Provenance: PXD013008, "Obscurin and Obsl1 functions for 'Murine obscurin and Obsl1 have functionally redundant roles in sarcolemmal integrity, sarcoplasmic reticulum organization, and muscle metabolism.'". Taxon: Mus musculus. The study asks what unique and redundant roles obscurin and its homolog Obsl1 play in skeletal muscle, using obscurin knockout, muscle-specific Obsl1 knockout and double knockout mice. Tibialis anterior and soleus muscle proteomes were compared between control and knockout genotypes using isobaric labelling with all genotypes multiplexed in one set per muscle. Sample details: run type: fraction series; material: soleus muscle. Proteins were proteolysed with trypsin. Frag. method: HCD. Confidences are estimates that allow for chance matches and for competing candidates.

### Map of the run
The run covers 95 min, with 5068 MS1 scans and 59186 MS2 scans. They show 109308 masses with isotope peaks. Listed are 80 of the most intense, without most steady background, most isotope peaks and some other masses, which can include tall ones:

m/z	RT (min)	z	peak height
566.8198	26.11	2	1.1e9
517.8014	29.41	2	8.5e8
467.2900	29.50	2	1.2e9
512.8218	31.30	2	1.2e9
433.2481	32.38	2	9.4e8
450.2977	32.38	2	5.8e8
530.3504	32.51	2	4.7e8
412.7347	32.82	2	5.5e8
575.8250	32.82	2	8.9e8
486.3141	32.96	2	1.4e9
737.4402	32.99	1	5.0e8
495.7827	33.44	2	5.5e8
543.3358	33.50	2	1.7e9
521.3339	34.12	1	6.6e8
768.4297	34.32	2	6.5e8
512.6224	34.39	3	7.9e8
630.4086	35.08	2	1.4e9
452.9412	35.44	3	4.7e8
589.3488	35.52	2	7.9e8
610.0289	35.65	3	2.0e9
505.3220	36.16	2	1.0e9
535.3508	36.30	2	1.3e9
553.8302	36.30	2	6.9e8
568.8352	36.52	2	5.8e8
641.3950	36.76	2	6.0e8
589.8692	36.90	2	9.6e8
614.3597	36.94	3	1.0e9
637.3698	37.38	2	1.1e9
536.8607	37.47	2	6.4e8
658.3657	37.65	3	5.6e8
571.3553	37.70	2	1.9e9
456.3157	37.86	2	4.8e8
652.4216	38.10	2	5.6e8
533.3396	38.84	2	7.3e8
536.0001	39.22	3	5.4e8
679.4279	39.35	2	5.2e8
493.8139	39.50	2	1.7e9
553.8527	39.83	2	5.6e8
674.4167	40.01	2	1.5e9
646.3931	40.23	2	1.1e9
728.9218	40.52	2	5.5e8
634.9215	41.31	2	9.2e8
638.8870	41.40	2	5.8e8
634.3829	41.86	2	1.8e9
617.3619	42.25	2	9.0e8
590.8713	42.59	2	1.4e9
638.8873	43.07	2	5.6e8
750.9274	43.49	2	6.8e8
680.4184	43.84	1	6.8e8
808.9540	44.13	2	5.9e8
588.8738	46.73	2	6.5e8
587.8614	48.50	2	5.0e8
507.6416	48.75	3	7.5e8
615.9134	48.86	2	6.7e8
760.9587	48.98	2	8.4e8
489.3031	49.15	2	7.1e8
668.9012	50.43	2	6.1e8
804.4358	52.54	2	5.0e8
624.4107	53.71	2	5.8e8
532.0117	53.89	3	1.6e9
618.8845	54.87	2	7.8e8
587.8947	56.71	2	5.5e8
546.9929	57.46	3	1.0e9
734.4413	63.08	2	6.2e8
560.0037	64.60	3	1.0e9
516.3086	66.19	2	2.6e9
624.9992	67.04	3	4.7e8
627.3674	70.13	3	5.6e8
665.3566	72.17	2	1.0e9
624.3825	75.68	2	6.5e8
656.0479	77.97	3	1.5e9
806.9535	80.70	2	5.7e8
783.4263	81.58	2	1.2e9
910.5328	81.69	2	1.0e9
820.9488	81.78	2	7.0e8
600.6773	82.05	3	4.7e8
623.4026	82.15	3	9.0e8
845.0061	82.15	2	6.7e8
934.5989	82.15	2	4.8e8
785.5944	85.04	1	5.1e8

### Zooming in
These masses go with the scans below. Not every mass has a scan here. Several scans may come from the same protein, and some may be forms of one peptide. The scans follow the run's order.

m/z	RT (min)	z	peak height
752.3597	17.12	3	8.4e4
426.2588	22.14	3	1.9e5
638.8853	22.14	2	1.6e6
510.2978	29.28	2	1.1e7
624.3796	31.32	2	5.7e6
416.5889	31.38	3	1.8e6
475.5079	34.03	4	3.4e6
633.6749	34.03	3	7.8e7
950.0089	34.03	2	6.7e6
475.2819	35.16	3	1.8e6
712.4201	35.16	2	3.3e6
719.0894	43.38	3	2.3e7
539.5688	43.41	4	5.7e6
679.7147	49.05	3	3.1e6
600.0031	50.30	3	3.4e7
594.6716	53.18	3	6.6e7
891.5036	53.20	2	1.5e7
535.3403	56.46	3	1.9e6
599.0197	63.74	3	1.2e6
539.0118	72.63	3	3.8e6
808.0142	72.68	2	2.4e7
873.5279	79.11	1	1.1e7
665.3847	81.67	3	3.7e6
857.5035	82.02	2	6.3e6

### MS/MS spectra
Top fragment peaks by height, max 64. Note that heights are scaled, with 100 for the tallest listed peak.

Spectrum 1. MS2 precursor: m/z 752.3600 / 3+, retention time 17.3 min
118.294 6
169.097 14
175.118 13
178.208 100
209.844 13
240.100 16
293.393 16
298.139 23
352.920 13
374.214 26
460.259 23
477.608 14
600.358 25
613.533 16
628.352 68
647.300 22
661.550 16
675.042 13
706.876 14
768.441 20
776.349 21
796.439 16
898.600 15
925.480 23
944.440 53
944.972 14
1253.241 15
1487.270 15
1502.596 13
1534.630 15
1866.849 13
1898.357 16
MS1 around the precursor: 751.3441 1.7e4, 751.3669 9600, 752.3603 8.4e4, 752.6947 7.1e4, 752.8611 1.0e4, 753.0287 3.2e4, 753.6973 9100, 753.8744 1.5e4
Peptide call: (+229.16)-TEPAPAEEQEPAEGTDQAR, 99%
Source protein: A-kinase anchor protein 12 (Akap12, Q9WTQ5)
What each peak is:
175.118: y1
298.139: int. EPA
374.214: y3
460.259: b2
600.358: a4
628.352: b4
768.441: a6
776.349: y7
796.439: b6
925.480: b7
944.440: y9

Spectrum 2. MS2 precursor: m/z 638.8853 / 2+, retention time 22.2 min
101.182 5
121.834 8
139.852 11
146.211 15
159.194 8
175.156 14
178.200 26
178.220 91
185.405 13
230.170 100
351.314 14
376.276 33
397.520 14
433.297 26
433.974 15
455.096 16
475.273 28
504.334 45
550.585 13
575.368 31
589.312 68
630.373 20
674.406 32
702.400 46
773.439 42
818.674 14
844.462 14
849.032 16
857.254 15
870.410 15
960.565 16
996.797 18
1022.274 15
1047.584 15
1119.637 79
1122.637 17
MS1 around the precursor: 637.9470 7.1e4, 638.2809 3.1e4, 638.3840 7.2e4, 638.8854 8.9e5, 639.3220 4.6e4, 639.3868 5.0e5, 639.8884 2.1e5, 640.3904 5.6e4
Peptide call: (+229.16)-SGTNIAAGK(+229.16), 99%
Source protein: Sarcoplasmic/endoplasmic reticulum calcium ATPase 1 (Atp2a1, Q8R429) (or a close relative)
What each peak is:
230.170: tag ion
376.276: y1
433.297: y2
475.273: b3
504.334: y3
575.368: y4
589.312: b4
630.373: prec-NH3++
674.406: a5
702.400: b5
773.439: b6
844.462: b7
960.565: y8

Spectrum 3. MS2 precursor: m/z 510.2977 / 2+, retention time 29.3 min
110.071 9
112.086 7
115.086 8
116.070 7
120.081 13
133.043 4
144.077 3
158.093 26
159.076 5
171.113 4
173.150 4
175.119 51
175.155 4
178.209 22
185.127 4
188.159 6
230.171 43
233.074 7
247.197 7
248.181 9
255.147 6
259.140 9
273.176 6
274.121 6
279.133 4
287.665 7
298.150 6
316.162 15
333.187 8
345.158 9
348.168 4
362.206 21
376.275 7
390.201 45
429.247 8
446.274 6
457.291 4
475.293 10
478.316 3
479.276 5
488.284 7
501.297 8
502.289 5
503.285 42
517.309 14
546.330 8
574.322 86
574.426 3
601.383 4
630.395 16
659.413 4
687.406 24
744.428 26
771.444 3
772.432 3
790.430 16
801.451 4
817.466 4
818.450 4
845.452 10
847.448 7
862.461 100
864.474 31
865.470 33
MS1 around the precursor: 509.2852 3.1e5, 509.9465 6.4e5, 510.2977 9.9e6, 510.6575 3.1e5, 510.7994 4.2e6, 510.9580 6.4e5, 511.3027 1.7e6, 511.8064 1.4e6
Peptide call: (+229.16)-C(+57.02)LALGTR, 99%
Source protein: Sarcoplasmic/endoplasmic reticulum calcium ATPase 1 (Atp2a1, Q8R429) (or a close relative)
What each peak is:
112.086: R-NH3 immonium
133.043: C(cam) immonium
158.093: y1-NH3
159.076: int. GT
171.113: int. LG
175.119: y1
185.127: int. LA
230.171: tag ion
259.140: y2-NH3
316.162: y3-NH3
333.187: y3
362.206: a1
390.201: b1
429.247: y4-NH3
446.274: y4
475.293: a2
501.297: prec-H2O++
503.285: b2
517.309: y5
546.330: a3
574.322: b3
630.395: y6
659.413: a4
687.406: b4
744.428: b5

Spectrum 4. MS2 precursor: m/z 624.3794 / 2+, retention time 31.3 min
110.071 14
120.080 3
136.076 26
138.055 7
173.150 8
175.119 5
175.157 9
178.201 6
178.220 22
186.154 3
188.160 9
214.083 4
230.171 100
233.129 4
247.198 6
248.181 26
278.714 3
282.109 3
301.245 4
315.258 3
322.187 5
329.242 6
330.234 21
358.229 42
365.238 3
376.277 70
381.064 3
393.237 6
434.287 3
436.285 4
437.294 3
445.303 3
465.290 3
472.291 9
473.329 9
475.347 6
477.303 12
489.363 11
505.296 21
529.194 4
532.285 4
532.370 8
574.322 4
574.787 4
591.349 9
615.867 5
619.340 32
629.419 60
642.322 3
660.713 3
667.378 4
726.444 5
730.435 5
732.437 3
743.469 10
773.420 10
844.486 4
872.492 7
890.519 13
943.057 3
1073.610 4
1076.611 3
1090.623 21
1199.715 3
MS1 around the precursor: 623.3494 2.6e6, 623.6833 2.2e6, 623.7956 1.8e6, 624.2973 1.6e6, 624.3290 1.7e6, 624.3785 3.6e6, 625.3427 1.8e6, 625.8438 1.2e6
Peptide call: (+229.16)-QFNPGVK(+229.16), 99%
Source protein: Kininogen-1 (Kng1, O08677)
What each peak is:
120.080: F immonium
230.171: tag ion
330.234: a1
358.229: b1
376.277: y1
475.347: y2
477.303: a2
505.296: b2
532.370: y3
591.349: a3
615.867: prec-NH3++
619.340: b3
629.419: y4
726.444: y5-NH3
743.469: y5
773.420: b5
844.486: a6
872.492: b6
890.519: y6

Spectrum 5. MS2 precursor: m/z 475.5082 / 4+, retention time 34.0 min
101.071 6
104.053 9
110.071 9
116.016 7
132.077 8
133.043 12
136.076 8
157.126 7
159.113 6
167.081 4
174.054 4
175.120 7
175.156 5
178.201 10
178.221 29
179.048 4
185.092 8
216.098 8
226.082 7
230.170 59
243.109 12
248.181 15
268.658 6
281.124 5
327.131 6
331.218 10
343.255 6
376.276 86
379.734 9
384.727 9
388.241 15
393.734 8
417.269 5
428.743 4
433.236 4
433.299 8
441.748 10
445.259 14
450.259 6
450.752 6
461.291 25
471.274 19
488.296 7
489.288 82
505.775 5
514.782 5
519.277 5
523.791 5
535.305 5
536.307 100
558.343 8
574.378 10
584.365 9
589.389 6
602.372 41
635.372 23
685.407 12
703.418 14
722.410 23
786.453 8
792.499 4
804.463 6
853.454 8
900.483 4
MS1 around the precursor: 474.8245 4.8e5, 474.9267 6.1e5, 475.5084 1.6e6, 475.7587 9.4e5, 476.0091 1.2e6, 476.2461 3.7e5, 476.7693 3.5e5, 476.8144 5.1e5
Peptide call: (+229.16)-TGTLTTNQMSVC(+57.02)K(+229.16), 99%
Source protein: Sarcoplasmic/endoplasmic reticulum calcium ATPase 1 (Atp2a1, Q8R429)
What each peak is:
101.071: Q immonium
104.053: M immonium
133.043: C(cam) immonium
216.098: int. TN
230.170: tag ion
243.109: int. NQ
268.658: y2++
331.218: b1
376.276: y1
388.241: b2
461.291: a3
471.274: b3-H2O
489.288: b3
519.277: y2-NH3
536.307: y2
574.378: a4
584.365: b4-H2O
602.372: b4
635.372: y3
685.407: b5-H2O
703.418: b5
722.410: y4
786.453: b6-H2O
804.463: b6
853.454: y5
900.483: b7-H2O

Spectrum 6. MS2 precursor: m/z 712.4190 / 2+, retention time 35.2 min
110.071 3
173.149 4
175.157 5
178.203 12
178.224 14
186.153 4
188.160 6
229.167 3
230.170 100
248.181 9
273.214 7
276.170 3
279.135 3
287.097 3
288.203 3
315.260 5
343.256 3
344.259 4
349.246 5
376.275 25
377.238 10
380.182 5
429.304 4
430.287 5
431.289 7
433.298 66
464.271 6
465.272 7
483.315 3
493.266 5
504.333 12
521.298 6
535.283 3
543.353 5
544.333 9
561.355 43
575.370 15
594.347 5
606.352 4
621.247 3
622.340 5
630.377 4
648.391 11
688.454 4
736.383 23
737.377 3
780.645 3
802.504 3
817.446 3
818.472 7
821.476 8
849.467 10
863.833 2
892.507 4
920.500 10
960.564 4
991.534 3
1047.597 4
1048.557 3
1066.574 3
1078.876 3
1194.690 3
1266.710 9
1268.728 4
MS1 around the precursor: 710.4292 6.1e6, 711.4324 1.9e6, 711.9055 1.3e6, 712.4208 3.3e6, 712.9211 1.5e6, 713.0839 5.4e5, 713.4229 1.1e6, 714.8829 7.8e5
Relative to scan 2, this peptide measures about 147.07 Da heavier. The peaks in common include that scan's y1, y2, y3, y4 and y8. Shifted by that mass: that scan's b3 to 622.340 (b4 here), b4 to 736.383 (b5 here), b5 to 849.467 (b6 here), b6 to 920.500 (b7 here), b7 to 991.534 (b8 here).
Peptide call: (+229.16)-FSGTNIAAGK(+229.16), 99%
Source protein: Sarcoplasmic/endoplasmic reticulum calcium ATPase 1 (Atp2a1, Q8R429) (or a close relative)
What each peak is:
230.170: tag ion
349.246: a1
376.275: y1
377.238: b1
433.298: y2
464.271: b2
504.333: y3
521.298: b3
575.370: y4
594.347: a4
622.340: b4
688.454: y5
736.383: b5
802.504: y6
821.476: a6
849.467: b6
892.507: a7
920.500: b7
960.564: y8
991.534: b8
1047.597: y9
1048.557: b9

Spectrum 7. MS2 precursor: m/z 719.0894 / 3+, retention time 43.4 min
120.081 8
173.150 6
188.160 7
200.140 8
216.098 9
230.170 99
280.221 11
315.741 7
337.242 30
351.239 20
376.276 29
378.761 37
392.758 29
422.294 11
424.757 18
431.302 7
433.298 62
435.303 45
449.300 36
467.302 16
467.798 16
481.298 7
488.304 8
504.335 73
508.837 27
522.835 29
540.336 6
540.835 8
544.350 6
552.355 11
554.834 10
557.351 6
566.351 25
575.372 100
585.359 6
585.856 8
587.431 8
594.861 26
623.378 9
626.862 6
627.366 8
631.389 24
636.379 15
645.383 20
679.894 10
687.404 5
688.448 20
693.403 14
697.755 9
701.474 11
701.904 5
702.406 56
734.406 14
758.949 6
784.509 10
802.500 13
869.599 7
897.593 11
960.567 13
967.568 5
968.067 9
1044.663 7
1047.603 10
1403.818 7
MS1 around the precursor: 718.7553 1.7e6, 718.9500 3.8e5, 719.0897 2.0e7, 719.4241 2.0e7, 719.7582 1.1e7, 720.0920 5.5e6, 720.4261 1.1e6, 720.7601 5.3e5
Against scan 6, the neutral mass is about 731.42 Da heavier. Recurring here: that scan's y1, y2, y3, y4, y6, y8 and y9.
Peptide call: (+229.16)-K(+229.16)NM(+15.99)LFSGTNIAAGK(+229.16), 99%
Source protein: Sarcoplasmic/endoplasmic reticulum calcium ATPase 1 (Atp2a1, Q8R429) (or a close relative)
What each peak is:
120.081: F immonium
230.170: tag ion
351.239: b2++
376.276: y1
424.757: b3++
433.298: y2
481.298: b4++
504.335: y3
554.834: b5++
575.372: y4
587.431: b1
626.862: b7++
627.366: b7++ isotope
697.755: prec-CH4SO+++
701.474: b2
734.406: b9++
784.509: b3-CH4SO
802.500: y6
897.593: b4-CH4SO
960.567: y8
1044.663: b5-CH4SO
1047.603: y9

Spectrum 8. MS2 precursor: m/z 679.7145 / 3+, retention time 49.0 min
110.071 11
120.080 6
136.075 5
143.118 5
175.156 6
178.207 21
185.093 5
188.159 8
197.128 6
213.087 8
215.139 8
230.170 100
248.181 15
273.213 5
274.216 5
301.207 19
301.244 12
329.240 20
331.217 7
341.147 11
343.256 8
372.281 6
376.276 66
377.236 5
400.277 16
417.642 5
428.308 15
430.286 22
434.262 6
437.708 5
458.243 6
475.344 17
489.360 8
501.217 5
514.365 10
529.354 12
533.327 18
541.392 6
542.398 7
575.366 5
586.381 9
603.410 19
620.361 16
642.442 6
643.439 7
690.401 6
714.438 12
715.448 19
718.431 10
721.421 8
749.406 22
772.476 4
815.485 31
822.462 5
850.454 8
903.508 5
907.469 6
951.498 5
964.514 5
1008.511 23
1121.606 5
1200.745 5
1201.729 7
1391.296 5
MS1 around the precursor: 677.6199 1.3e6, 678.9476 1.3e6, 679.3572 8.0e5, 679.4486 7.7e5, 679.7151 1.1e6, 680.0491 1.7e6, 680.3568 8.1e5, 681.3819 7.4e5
Peptide call: (+229.16)-FGVSETTGLTPDQVK(+229.16), 99%
Source protein: Sarcoplasmic/endoplasmic reticulum calcium ATPase 1 (Atp2a1, Q8R429)
What each peak is:
120.080: F immonium
230.170: tag ion
341.147: int. PDQ
376.276: y1
377.236: b1
434.262: b2
475.344: y2
533.327: b3
586.381: y3-NH3
603.410: y3
620.361: b4
718.431: y4
749.406: b5
815.485: y5
822.462: a6
850.454: b6
951.498: b7
1008.511: b8
1121.606: b9

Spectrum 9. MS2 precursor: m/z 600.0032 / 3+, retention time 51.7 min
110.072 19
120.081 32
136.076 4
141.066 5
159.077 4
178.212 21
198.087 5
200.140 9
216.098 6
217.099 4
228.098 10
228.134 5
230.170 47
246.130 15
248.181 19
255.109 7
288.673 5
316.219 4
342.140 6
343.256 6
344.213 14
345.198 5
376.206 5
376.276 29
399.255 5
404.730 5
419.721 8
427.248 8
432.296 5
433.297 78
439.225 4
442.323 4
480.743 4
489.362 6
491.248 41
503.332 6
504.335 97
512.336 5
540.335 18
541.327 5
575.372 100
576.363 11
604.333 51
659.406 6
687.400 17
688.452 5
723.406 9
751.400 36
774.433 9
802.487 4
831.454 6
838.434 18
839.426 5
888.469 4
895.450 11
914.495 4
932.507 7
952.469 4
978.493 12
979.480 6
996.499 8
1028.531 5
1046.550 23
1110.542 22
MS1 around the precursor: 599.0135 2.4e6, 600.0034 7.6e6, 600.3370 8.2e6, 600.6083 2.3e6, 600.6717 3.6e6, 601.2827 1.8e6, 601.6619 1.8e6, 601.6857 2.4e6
Relative to scan 7, this peptide measures about 357.26 Da lighter. The peaks in common include scan 7's y1, y2, y3 and y4. Shifted by that mass: that scan's b2 to 344.213 (b1 here).
Peptide call: (+229.16)-NM(+15.99)LFSGTNIAAGK(+229.16), 99%
Source protein: Sarcoplasmic/endoplasmic reticulum calcium ATPase 1 (Atp2a1, Q8R429) (or a close relative)
What each peak is:
120.081: F immonium
141.066: int. GT-H2O
159.077: int. GT
198.087: int. TN-H2O
200.140: int. NI-CO
216.098: int. TN
228.134: int. NI
230.170: tag ion
316.219: a1
344.213: b1
376.276: y1
427.248: b2-CH4SO
433.297: y2
491.248: b2
504.335: y3
540.335: b3-CH4SO
575.372: y4
604.333: b3
687.400: b4-CH4SO
688.452: y5
723.406: a4
751.400: b4
774.433: b5-CH4SO
831.454: b6-CH4SO
838.434: b5
895.450: b6
932.507: b7-CH4SO
978.493: b7-H2O
979.480: b7-NH3
996.499: b7
1046.550: b8-CH4SO
1110.542: b8

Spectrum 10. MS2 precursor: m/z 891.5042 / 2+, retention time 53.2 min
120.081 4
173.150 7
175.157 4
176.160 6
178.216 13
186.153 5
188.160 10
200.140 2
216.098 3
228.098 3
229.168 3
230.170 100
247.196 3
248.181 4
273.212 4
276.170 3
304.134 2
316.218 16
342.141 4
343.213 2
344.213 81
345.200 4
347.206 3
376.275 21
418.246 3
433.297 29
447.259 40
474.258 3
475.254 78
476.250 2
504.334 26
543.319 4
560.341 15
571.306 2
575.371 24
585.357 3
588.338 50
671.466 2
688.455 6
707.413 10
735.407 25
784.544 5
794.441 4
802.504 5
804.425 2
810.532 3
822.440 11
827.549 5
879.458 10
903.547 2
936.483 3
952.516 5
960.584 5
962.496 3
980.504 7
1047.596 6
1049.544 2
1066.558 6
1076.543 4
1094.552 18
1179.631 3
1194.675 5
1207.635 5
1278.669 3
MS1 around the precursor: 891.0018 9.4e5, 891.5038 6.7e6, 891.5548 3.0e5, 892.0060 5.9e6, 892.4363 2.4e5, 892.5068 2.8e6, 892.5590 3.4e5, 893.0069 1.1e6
Compared with scan 9, this peptide measures about 15.99 Da lighter. The peaks in common include that scan's b1, y1, y2, y3, y4 and y5. Shifted by that mass: scan 9's b2 to 475.254, b3 to 588.338, b4 to 735.407, b5 to 822.440, b6 to 879.458.
Peptide call: (+229.16)-NMLFSGTNIAAGK(+229.16), 99%
Source protein: Sarcoplasmic/endoplasmic reticulum calcium ATPase 1 (Atp2a1, Q8R429) (or a close relative)
What each peak is:
120.081: F immonium
216.098: int. TN
230.170: tag ion
316.218: a1
344.213: b1
376.275: y1
433.297: y2
447.259: a2
475.254: b2
504.334: y3
560.341: a3
571.306: b3-NH3
575.371: y4
588.338: b3
688.455: y5
707.413: a4
735.407: b4
794.441: a5
802.504: y6
804.425: b5-H2O
822.440: b5
879.458: b6
903.547: y7
952.516: a7
962.496: b7-H2O
980.504: b7
1047.596: y9
1066.558: a8
1076.543: b8-H2O
1094.552: b8
1194.675: y10
1207.635: b9
1278.669: b10

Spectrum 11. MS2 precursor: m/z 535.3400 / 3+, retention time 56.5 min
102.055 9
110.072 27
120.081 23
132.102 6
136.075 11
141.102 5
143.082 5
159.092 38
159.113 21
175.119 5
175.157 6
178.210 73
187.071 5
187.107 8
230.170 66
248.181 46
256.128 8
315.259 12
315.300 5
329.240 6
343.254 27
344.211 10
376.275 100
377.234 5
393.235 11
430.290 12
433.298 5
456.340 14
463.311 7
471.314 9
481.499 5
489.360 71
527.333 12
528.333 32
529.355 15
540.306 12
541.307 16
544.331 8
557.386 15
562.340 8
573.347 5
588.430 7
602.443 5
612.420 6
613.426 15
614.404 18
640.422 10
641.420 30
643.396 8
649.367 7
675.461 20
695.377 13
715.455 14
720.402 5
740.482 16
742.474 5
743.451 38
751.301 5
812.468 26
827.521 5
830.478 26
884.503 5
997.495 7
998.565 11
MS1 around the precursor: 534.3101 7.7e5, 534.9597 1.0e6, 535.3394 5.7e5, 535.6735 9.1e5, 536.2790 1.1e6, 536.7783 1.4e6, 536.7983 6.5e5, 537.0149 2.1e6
Peptide call: (+229.16)-ILTGESVSVIK(+229.16), 99%
Source protein: Sarcoplasmic/endoplasmic reticulum calcium ATPase 1 (Atp2a1, Q8R429) (or a close relative)
What each peak is:
102.055: E immonium
230.170: tag ion
315.259: a1
343.254: b1
376.275: y1
456.340: b2
489.360: y2
557.386: b3
588.430: y3
614.404: b4
675.461: y4
715.455: a5
743.451: b5
812.468: b6-H2O
830.478: b6
998.565: b8-H2O

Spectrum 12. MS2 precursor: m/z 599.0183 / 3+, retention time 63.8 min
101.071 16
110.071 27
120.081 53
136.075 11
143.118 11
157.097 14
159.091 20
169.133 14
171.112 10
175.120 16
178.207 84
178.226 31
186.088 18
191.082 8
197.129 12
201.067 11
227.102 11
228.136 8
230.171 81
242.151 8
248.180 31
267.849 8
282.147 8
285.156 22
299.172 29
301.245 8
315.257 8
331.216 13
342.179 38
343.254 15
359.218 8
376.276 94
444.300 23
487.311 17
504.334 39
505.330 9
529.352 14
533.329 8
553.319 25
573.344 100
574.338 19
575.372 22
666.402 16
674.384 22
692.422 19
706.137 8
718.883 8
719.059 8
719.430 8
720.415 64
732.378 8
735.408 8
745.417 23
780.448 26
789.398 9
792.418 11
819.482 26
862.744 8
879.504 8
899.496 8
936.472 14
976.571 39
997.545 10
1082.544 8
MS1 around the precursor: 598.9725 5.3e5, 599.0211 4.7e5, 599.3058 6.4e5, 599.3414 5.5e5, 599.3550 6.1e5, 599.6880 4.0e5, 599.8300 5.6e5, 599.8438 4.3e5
Peptide call: (+229.16)-TLEFVPVNLHLQR, 99%
Source protein: Type II inositol 3,4-bisphosphate 4-phosphatase (Inpp4b, Q6P1Y8)
What each peak is:
101.071: Q immonium
110.071: H immonium
120.081: F immonium
175.120: y1
230.171: tag ion
331.216: b1
444.300: b2
553.319: y4
573.344: b3
666.402: y5
692.422: a4
720.415: b4
780.448: y6
819.482: b5
879.504: y7
976.571: y8

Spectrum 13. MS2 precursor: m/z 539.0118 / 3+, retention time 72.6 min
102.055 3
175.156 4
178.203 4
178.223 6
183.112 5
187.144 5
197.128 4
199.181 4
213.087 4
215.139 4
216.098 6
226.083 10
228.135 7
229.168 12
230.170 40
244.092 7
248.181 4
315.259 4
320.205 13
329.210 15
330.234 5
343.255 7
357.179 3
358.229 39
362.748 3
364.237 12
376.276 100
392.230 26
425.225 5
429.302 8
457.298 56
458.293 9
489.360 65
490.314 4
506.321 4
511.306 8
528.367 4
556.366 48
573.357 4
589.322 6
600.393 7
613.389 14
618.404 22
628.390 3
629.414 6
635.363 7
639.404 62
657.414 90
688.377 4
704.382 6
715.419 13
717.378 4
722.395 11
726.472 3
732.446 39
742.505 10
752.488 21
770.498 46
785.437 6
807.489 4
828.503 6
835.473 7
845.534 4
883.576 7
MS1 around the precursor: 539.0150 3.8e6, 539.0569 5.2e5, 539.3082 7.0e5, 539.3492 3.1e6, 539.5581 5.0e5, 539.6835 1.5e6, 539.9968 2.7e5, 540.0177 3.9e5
Peptide call: (+229.16)-QVVTLLNELK(+229.16), 99%
Source protein: 3-ketoacyl-CoA thiolase A, peroxisomal (Acaa1a, Q921H8) (or a close relative)
What each peak is:
102.055: E immonium
187.144: int. TL-CO
197.128: int. TL-H2O
215.139: int. TL
216.098: int. NE-CO
226.083: int. NE-H2O
228.135: int. LN
230.170: tag ion
244.092: int. NE
330.234: a1
357.179: int. LNE
358.229: b1
376.276: y1
429.302: a2
457.298: b2
489.360: y2
528.367: a3
556.366: b3
600.393: y3-H2O
618.404: y3
639.404: b4-H2O
657.414: b4
715.419: y4-NH3
732.446: y4
742.505: a5
752.488: b5-H2O
770.498: b5
828.503: y5-NH3
845.534: y5
883.576: b6

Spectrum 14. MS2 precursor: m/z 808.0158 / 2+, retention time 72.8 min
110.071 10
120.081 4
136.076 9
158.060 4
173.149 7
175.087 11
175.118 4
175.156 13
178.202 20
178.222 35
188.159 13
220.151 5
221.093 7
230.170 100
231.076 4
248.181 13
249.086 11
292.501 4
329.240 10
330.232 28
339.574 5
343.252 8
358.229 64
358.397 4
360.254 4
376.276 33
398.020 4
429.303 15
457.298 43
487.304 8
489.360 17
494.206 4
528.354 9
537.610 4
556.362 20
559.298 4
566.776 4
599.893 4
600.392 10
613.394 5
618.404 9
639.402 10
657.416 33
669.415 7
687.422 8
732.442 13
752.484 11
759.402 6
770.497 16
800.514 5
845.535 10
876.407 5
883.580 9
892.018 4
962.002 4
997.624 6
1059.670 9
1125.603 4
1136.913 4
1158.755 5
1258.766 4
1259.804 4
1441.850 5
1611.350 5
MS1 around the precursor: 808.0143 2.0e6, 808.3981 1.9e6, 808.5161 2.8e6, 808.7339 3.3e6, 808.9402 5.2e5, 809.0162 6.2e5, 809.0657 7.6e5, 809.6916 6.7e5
Same neutral mass as scan 13, at another charge and at about the same time. Shared peaks include that scan's b4, b5, b6, y1, y2, y3, y4 and y5.
Peptide call: (+229.16)-QVVTLLNELK(+229.16), 99%
Source protein: 3-ketoacyl-CoA thiolase A, peroxisomal (Acaa1a, Q921H8) (or a close relative)
What each peak is:
230.170: tag ion
330.232: a1
358.229: b1
376.276: y1
429.303: a2
457.298: b2
489.360: y2
556.362: b3
600.392: y3-H2O
618.404: y3
639.402: b4-H2O
657.416: b4
732.442: y4
752.484: b5-H2O
770.497: b5
845.535: y5
883.580: b6
997.624: b7
1059.670: y7

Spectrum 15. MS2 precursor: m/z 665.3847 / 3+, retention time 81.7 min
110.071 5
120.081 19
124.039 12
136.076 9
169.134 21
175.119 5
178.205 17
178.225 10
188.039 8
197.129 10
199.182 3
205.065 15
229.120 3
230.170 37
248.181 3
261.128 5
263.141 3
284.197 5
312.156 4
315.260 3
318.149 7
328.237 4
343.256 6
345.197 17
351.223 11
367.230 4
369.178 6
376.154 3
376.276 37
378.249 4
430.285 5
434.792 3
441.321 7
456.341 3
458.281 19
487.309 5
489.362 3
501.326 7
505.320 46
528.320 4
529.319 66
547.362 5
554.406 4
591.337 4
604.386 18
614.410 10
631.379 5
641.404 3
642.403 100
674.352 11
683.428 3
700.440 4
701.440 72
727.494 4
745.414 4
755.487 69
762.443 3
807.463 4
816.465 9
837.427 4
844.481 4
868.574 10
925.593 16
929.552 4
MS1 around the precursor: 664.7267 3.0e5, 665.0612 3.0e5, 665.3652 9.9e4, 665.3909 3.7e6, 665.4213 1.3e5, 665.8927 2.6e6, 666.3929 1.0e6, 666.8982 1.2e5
Peptide call: no confident match

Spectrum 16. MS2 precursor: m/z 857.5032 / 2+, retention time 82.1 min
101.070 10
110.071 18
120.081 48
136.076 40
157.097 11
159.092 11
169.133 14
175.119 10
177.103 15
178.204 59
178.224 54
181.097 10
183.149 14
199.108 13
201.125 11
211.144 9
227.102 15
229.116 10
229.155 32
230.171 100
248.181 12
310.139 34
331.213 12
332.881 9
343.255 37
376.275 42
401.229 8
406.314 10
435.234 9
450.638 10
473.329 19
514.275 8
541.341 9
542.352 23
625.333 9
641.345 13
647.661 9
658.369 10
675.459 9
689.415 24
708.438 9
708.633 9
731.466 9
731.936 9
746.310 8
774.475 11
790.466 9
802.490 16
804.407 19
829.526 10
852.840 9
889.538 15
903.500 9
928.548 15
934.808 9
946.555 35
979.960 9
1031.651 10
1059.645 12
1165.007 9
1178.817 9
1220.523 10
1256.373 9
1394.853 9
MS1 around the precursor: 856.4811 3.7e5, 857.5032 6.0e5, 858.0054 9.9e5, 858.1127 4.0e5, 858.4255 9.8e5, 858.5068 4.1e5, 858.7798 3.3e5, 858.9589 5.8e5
Peptide call: (+229.16)-IAQFLSGIPETVPL, 99%
Source protein: 3-ketoacyl-CoA thiolase A, peroxisomal (Acaa1a, Q921H8) (or a close relative)
What each peak is:
101.070: Q immonium
120.081: F immonium
211.144: y2-H2O
229.155: y2
230.171: tag ion
343.255: b1
542.352: b3
689.415: b4
802.490: b5
889.538: b6
928.548: b7-H2O
946.555: b7
1031.651: a8
1059.645: b8

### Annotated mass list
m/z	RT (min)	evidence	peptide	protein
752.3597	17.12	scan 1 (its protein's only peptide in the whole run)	(+229.16)-TEPAPAEEQEPAEGTDQAR	Akap12 (rests on one peptide)
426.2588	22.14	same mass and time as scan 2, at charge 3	(+229.16)-SGTNIAAGK(+229.16)	Atp2a1 (or a close relative)
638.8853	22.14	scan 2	(+229.16)-SGTNIAAGK(+229.16)	Atp2a1 (or a close relative)
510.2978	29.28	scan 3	(+229.16)-C(+57.02)LALGTR	Atp2a1 (or a close relative)
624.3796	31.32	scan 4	(+229.16)-QFNPGVK(+229.16)	Kng1
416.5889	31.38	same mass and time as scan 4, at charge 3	(+229.16)-QFNPGVK(+229.16)	Kng1
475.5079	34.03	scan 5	(+229.16)-TGTLTTNQMSVC(+57.02)K(+229.16)	Atp2a1
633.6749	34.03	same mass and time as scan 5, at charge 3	(+229.16)-TGTLTTNQMSVC(+57.02)K(+229.16)	Atp2a1
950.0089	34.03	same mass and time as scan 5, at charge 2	(+229.16)-TGTLTTNQMSVC(+57.02)K(+229.16)	Atp2a1
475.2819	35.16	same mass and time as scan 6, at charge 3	(+229.16)-FSGTNIAAGK(+229.16)	Atp2a1 (or a close relative)
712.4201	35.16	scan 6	(+229.16)-FSGTNIAAGK(+229.16)	Atp2a1 (or a close relative)
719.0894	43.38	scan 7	(+229.16)-K(+229.16)NM(+15.99)LFSGTNIAAGK(+229.16)	Atp2a1 (or a close relative)
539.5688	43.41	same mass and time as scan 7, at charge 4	(+229.16)-K(+229.16)NM(+15.99)LFSGTNIAAGK(+229.16)	Atp2a1 (or a close relative)
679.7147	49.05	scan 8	(+229.16)-FGVSETTGLTPDQVK(+229.16)	Atp2a1
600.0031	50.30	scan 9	(+229.16)-NM(+15.99)LFSGTNIAAGK(+229.16)	Atp2a1 (or a close relative)
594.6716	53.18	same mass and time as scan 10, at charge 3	(+229.16)-NMLFSGTNIAAGK(+229.16)	Atp2a1 (or a close relative)
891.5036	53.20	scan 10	(+229.16)-NMLFSGTNIAAGK(+229.16)	Atp2a1 (or a close relative)
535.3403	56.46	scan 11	(+229.16)-ILTGESVSVIK(+229.16)	Atp2a1 (or a close relative)
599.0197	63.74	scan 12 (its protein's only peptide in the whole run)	(+229.16)-TLEFVPVNLHLQR	Inpp4b (rests on one peptide)
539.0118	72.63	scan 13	(+229.16)-QVVTLLNELK(+229.16)	Acaa1a (or a close relative)
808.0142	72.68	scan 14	(+229.16)-QVVTLLNELK(+229.16)	Acaa1a (or a close relative)
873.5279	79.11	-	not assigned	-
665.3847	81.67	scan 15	not assigned	-
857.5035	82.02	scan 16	(+229.16)-IAQFLSGIPETVPL	Acaa1a (or a close relative)

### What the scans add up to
- Scans 2, 3, 5, 6, 7, 8, 9, 10 and 11: 8 peptides of Sarcoplasmic/endoplasmic reticulum calcium ATPase 1 (Atp2a1, Q8R429). These scans cover residues 16-30, 179-189, 205-218, 318-324 and 353-365 of its 994 residues. 6 of the peptides could also come from a close relative.
- Scans 13, 14 and 16: 2 peptides of 3-ketoacyl-CoA thiolase A, peroxisomal (Acaa1a, Q921H8). These scans cover residues 103-116 and 386-395 of its 424 residues. Each could also come from a close relative.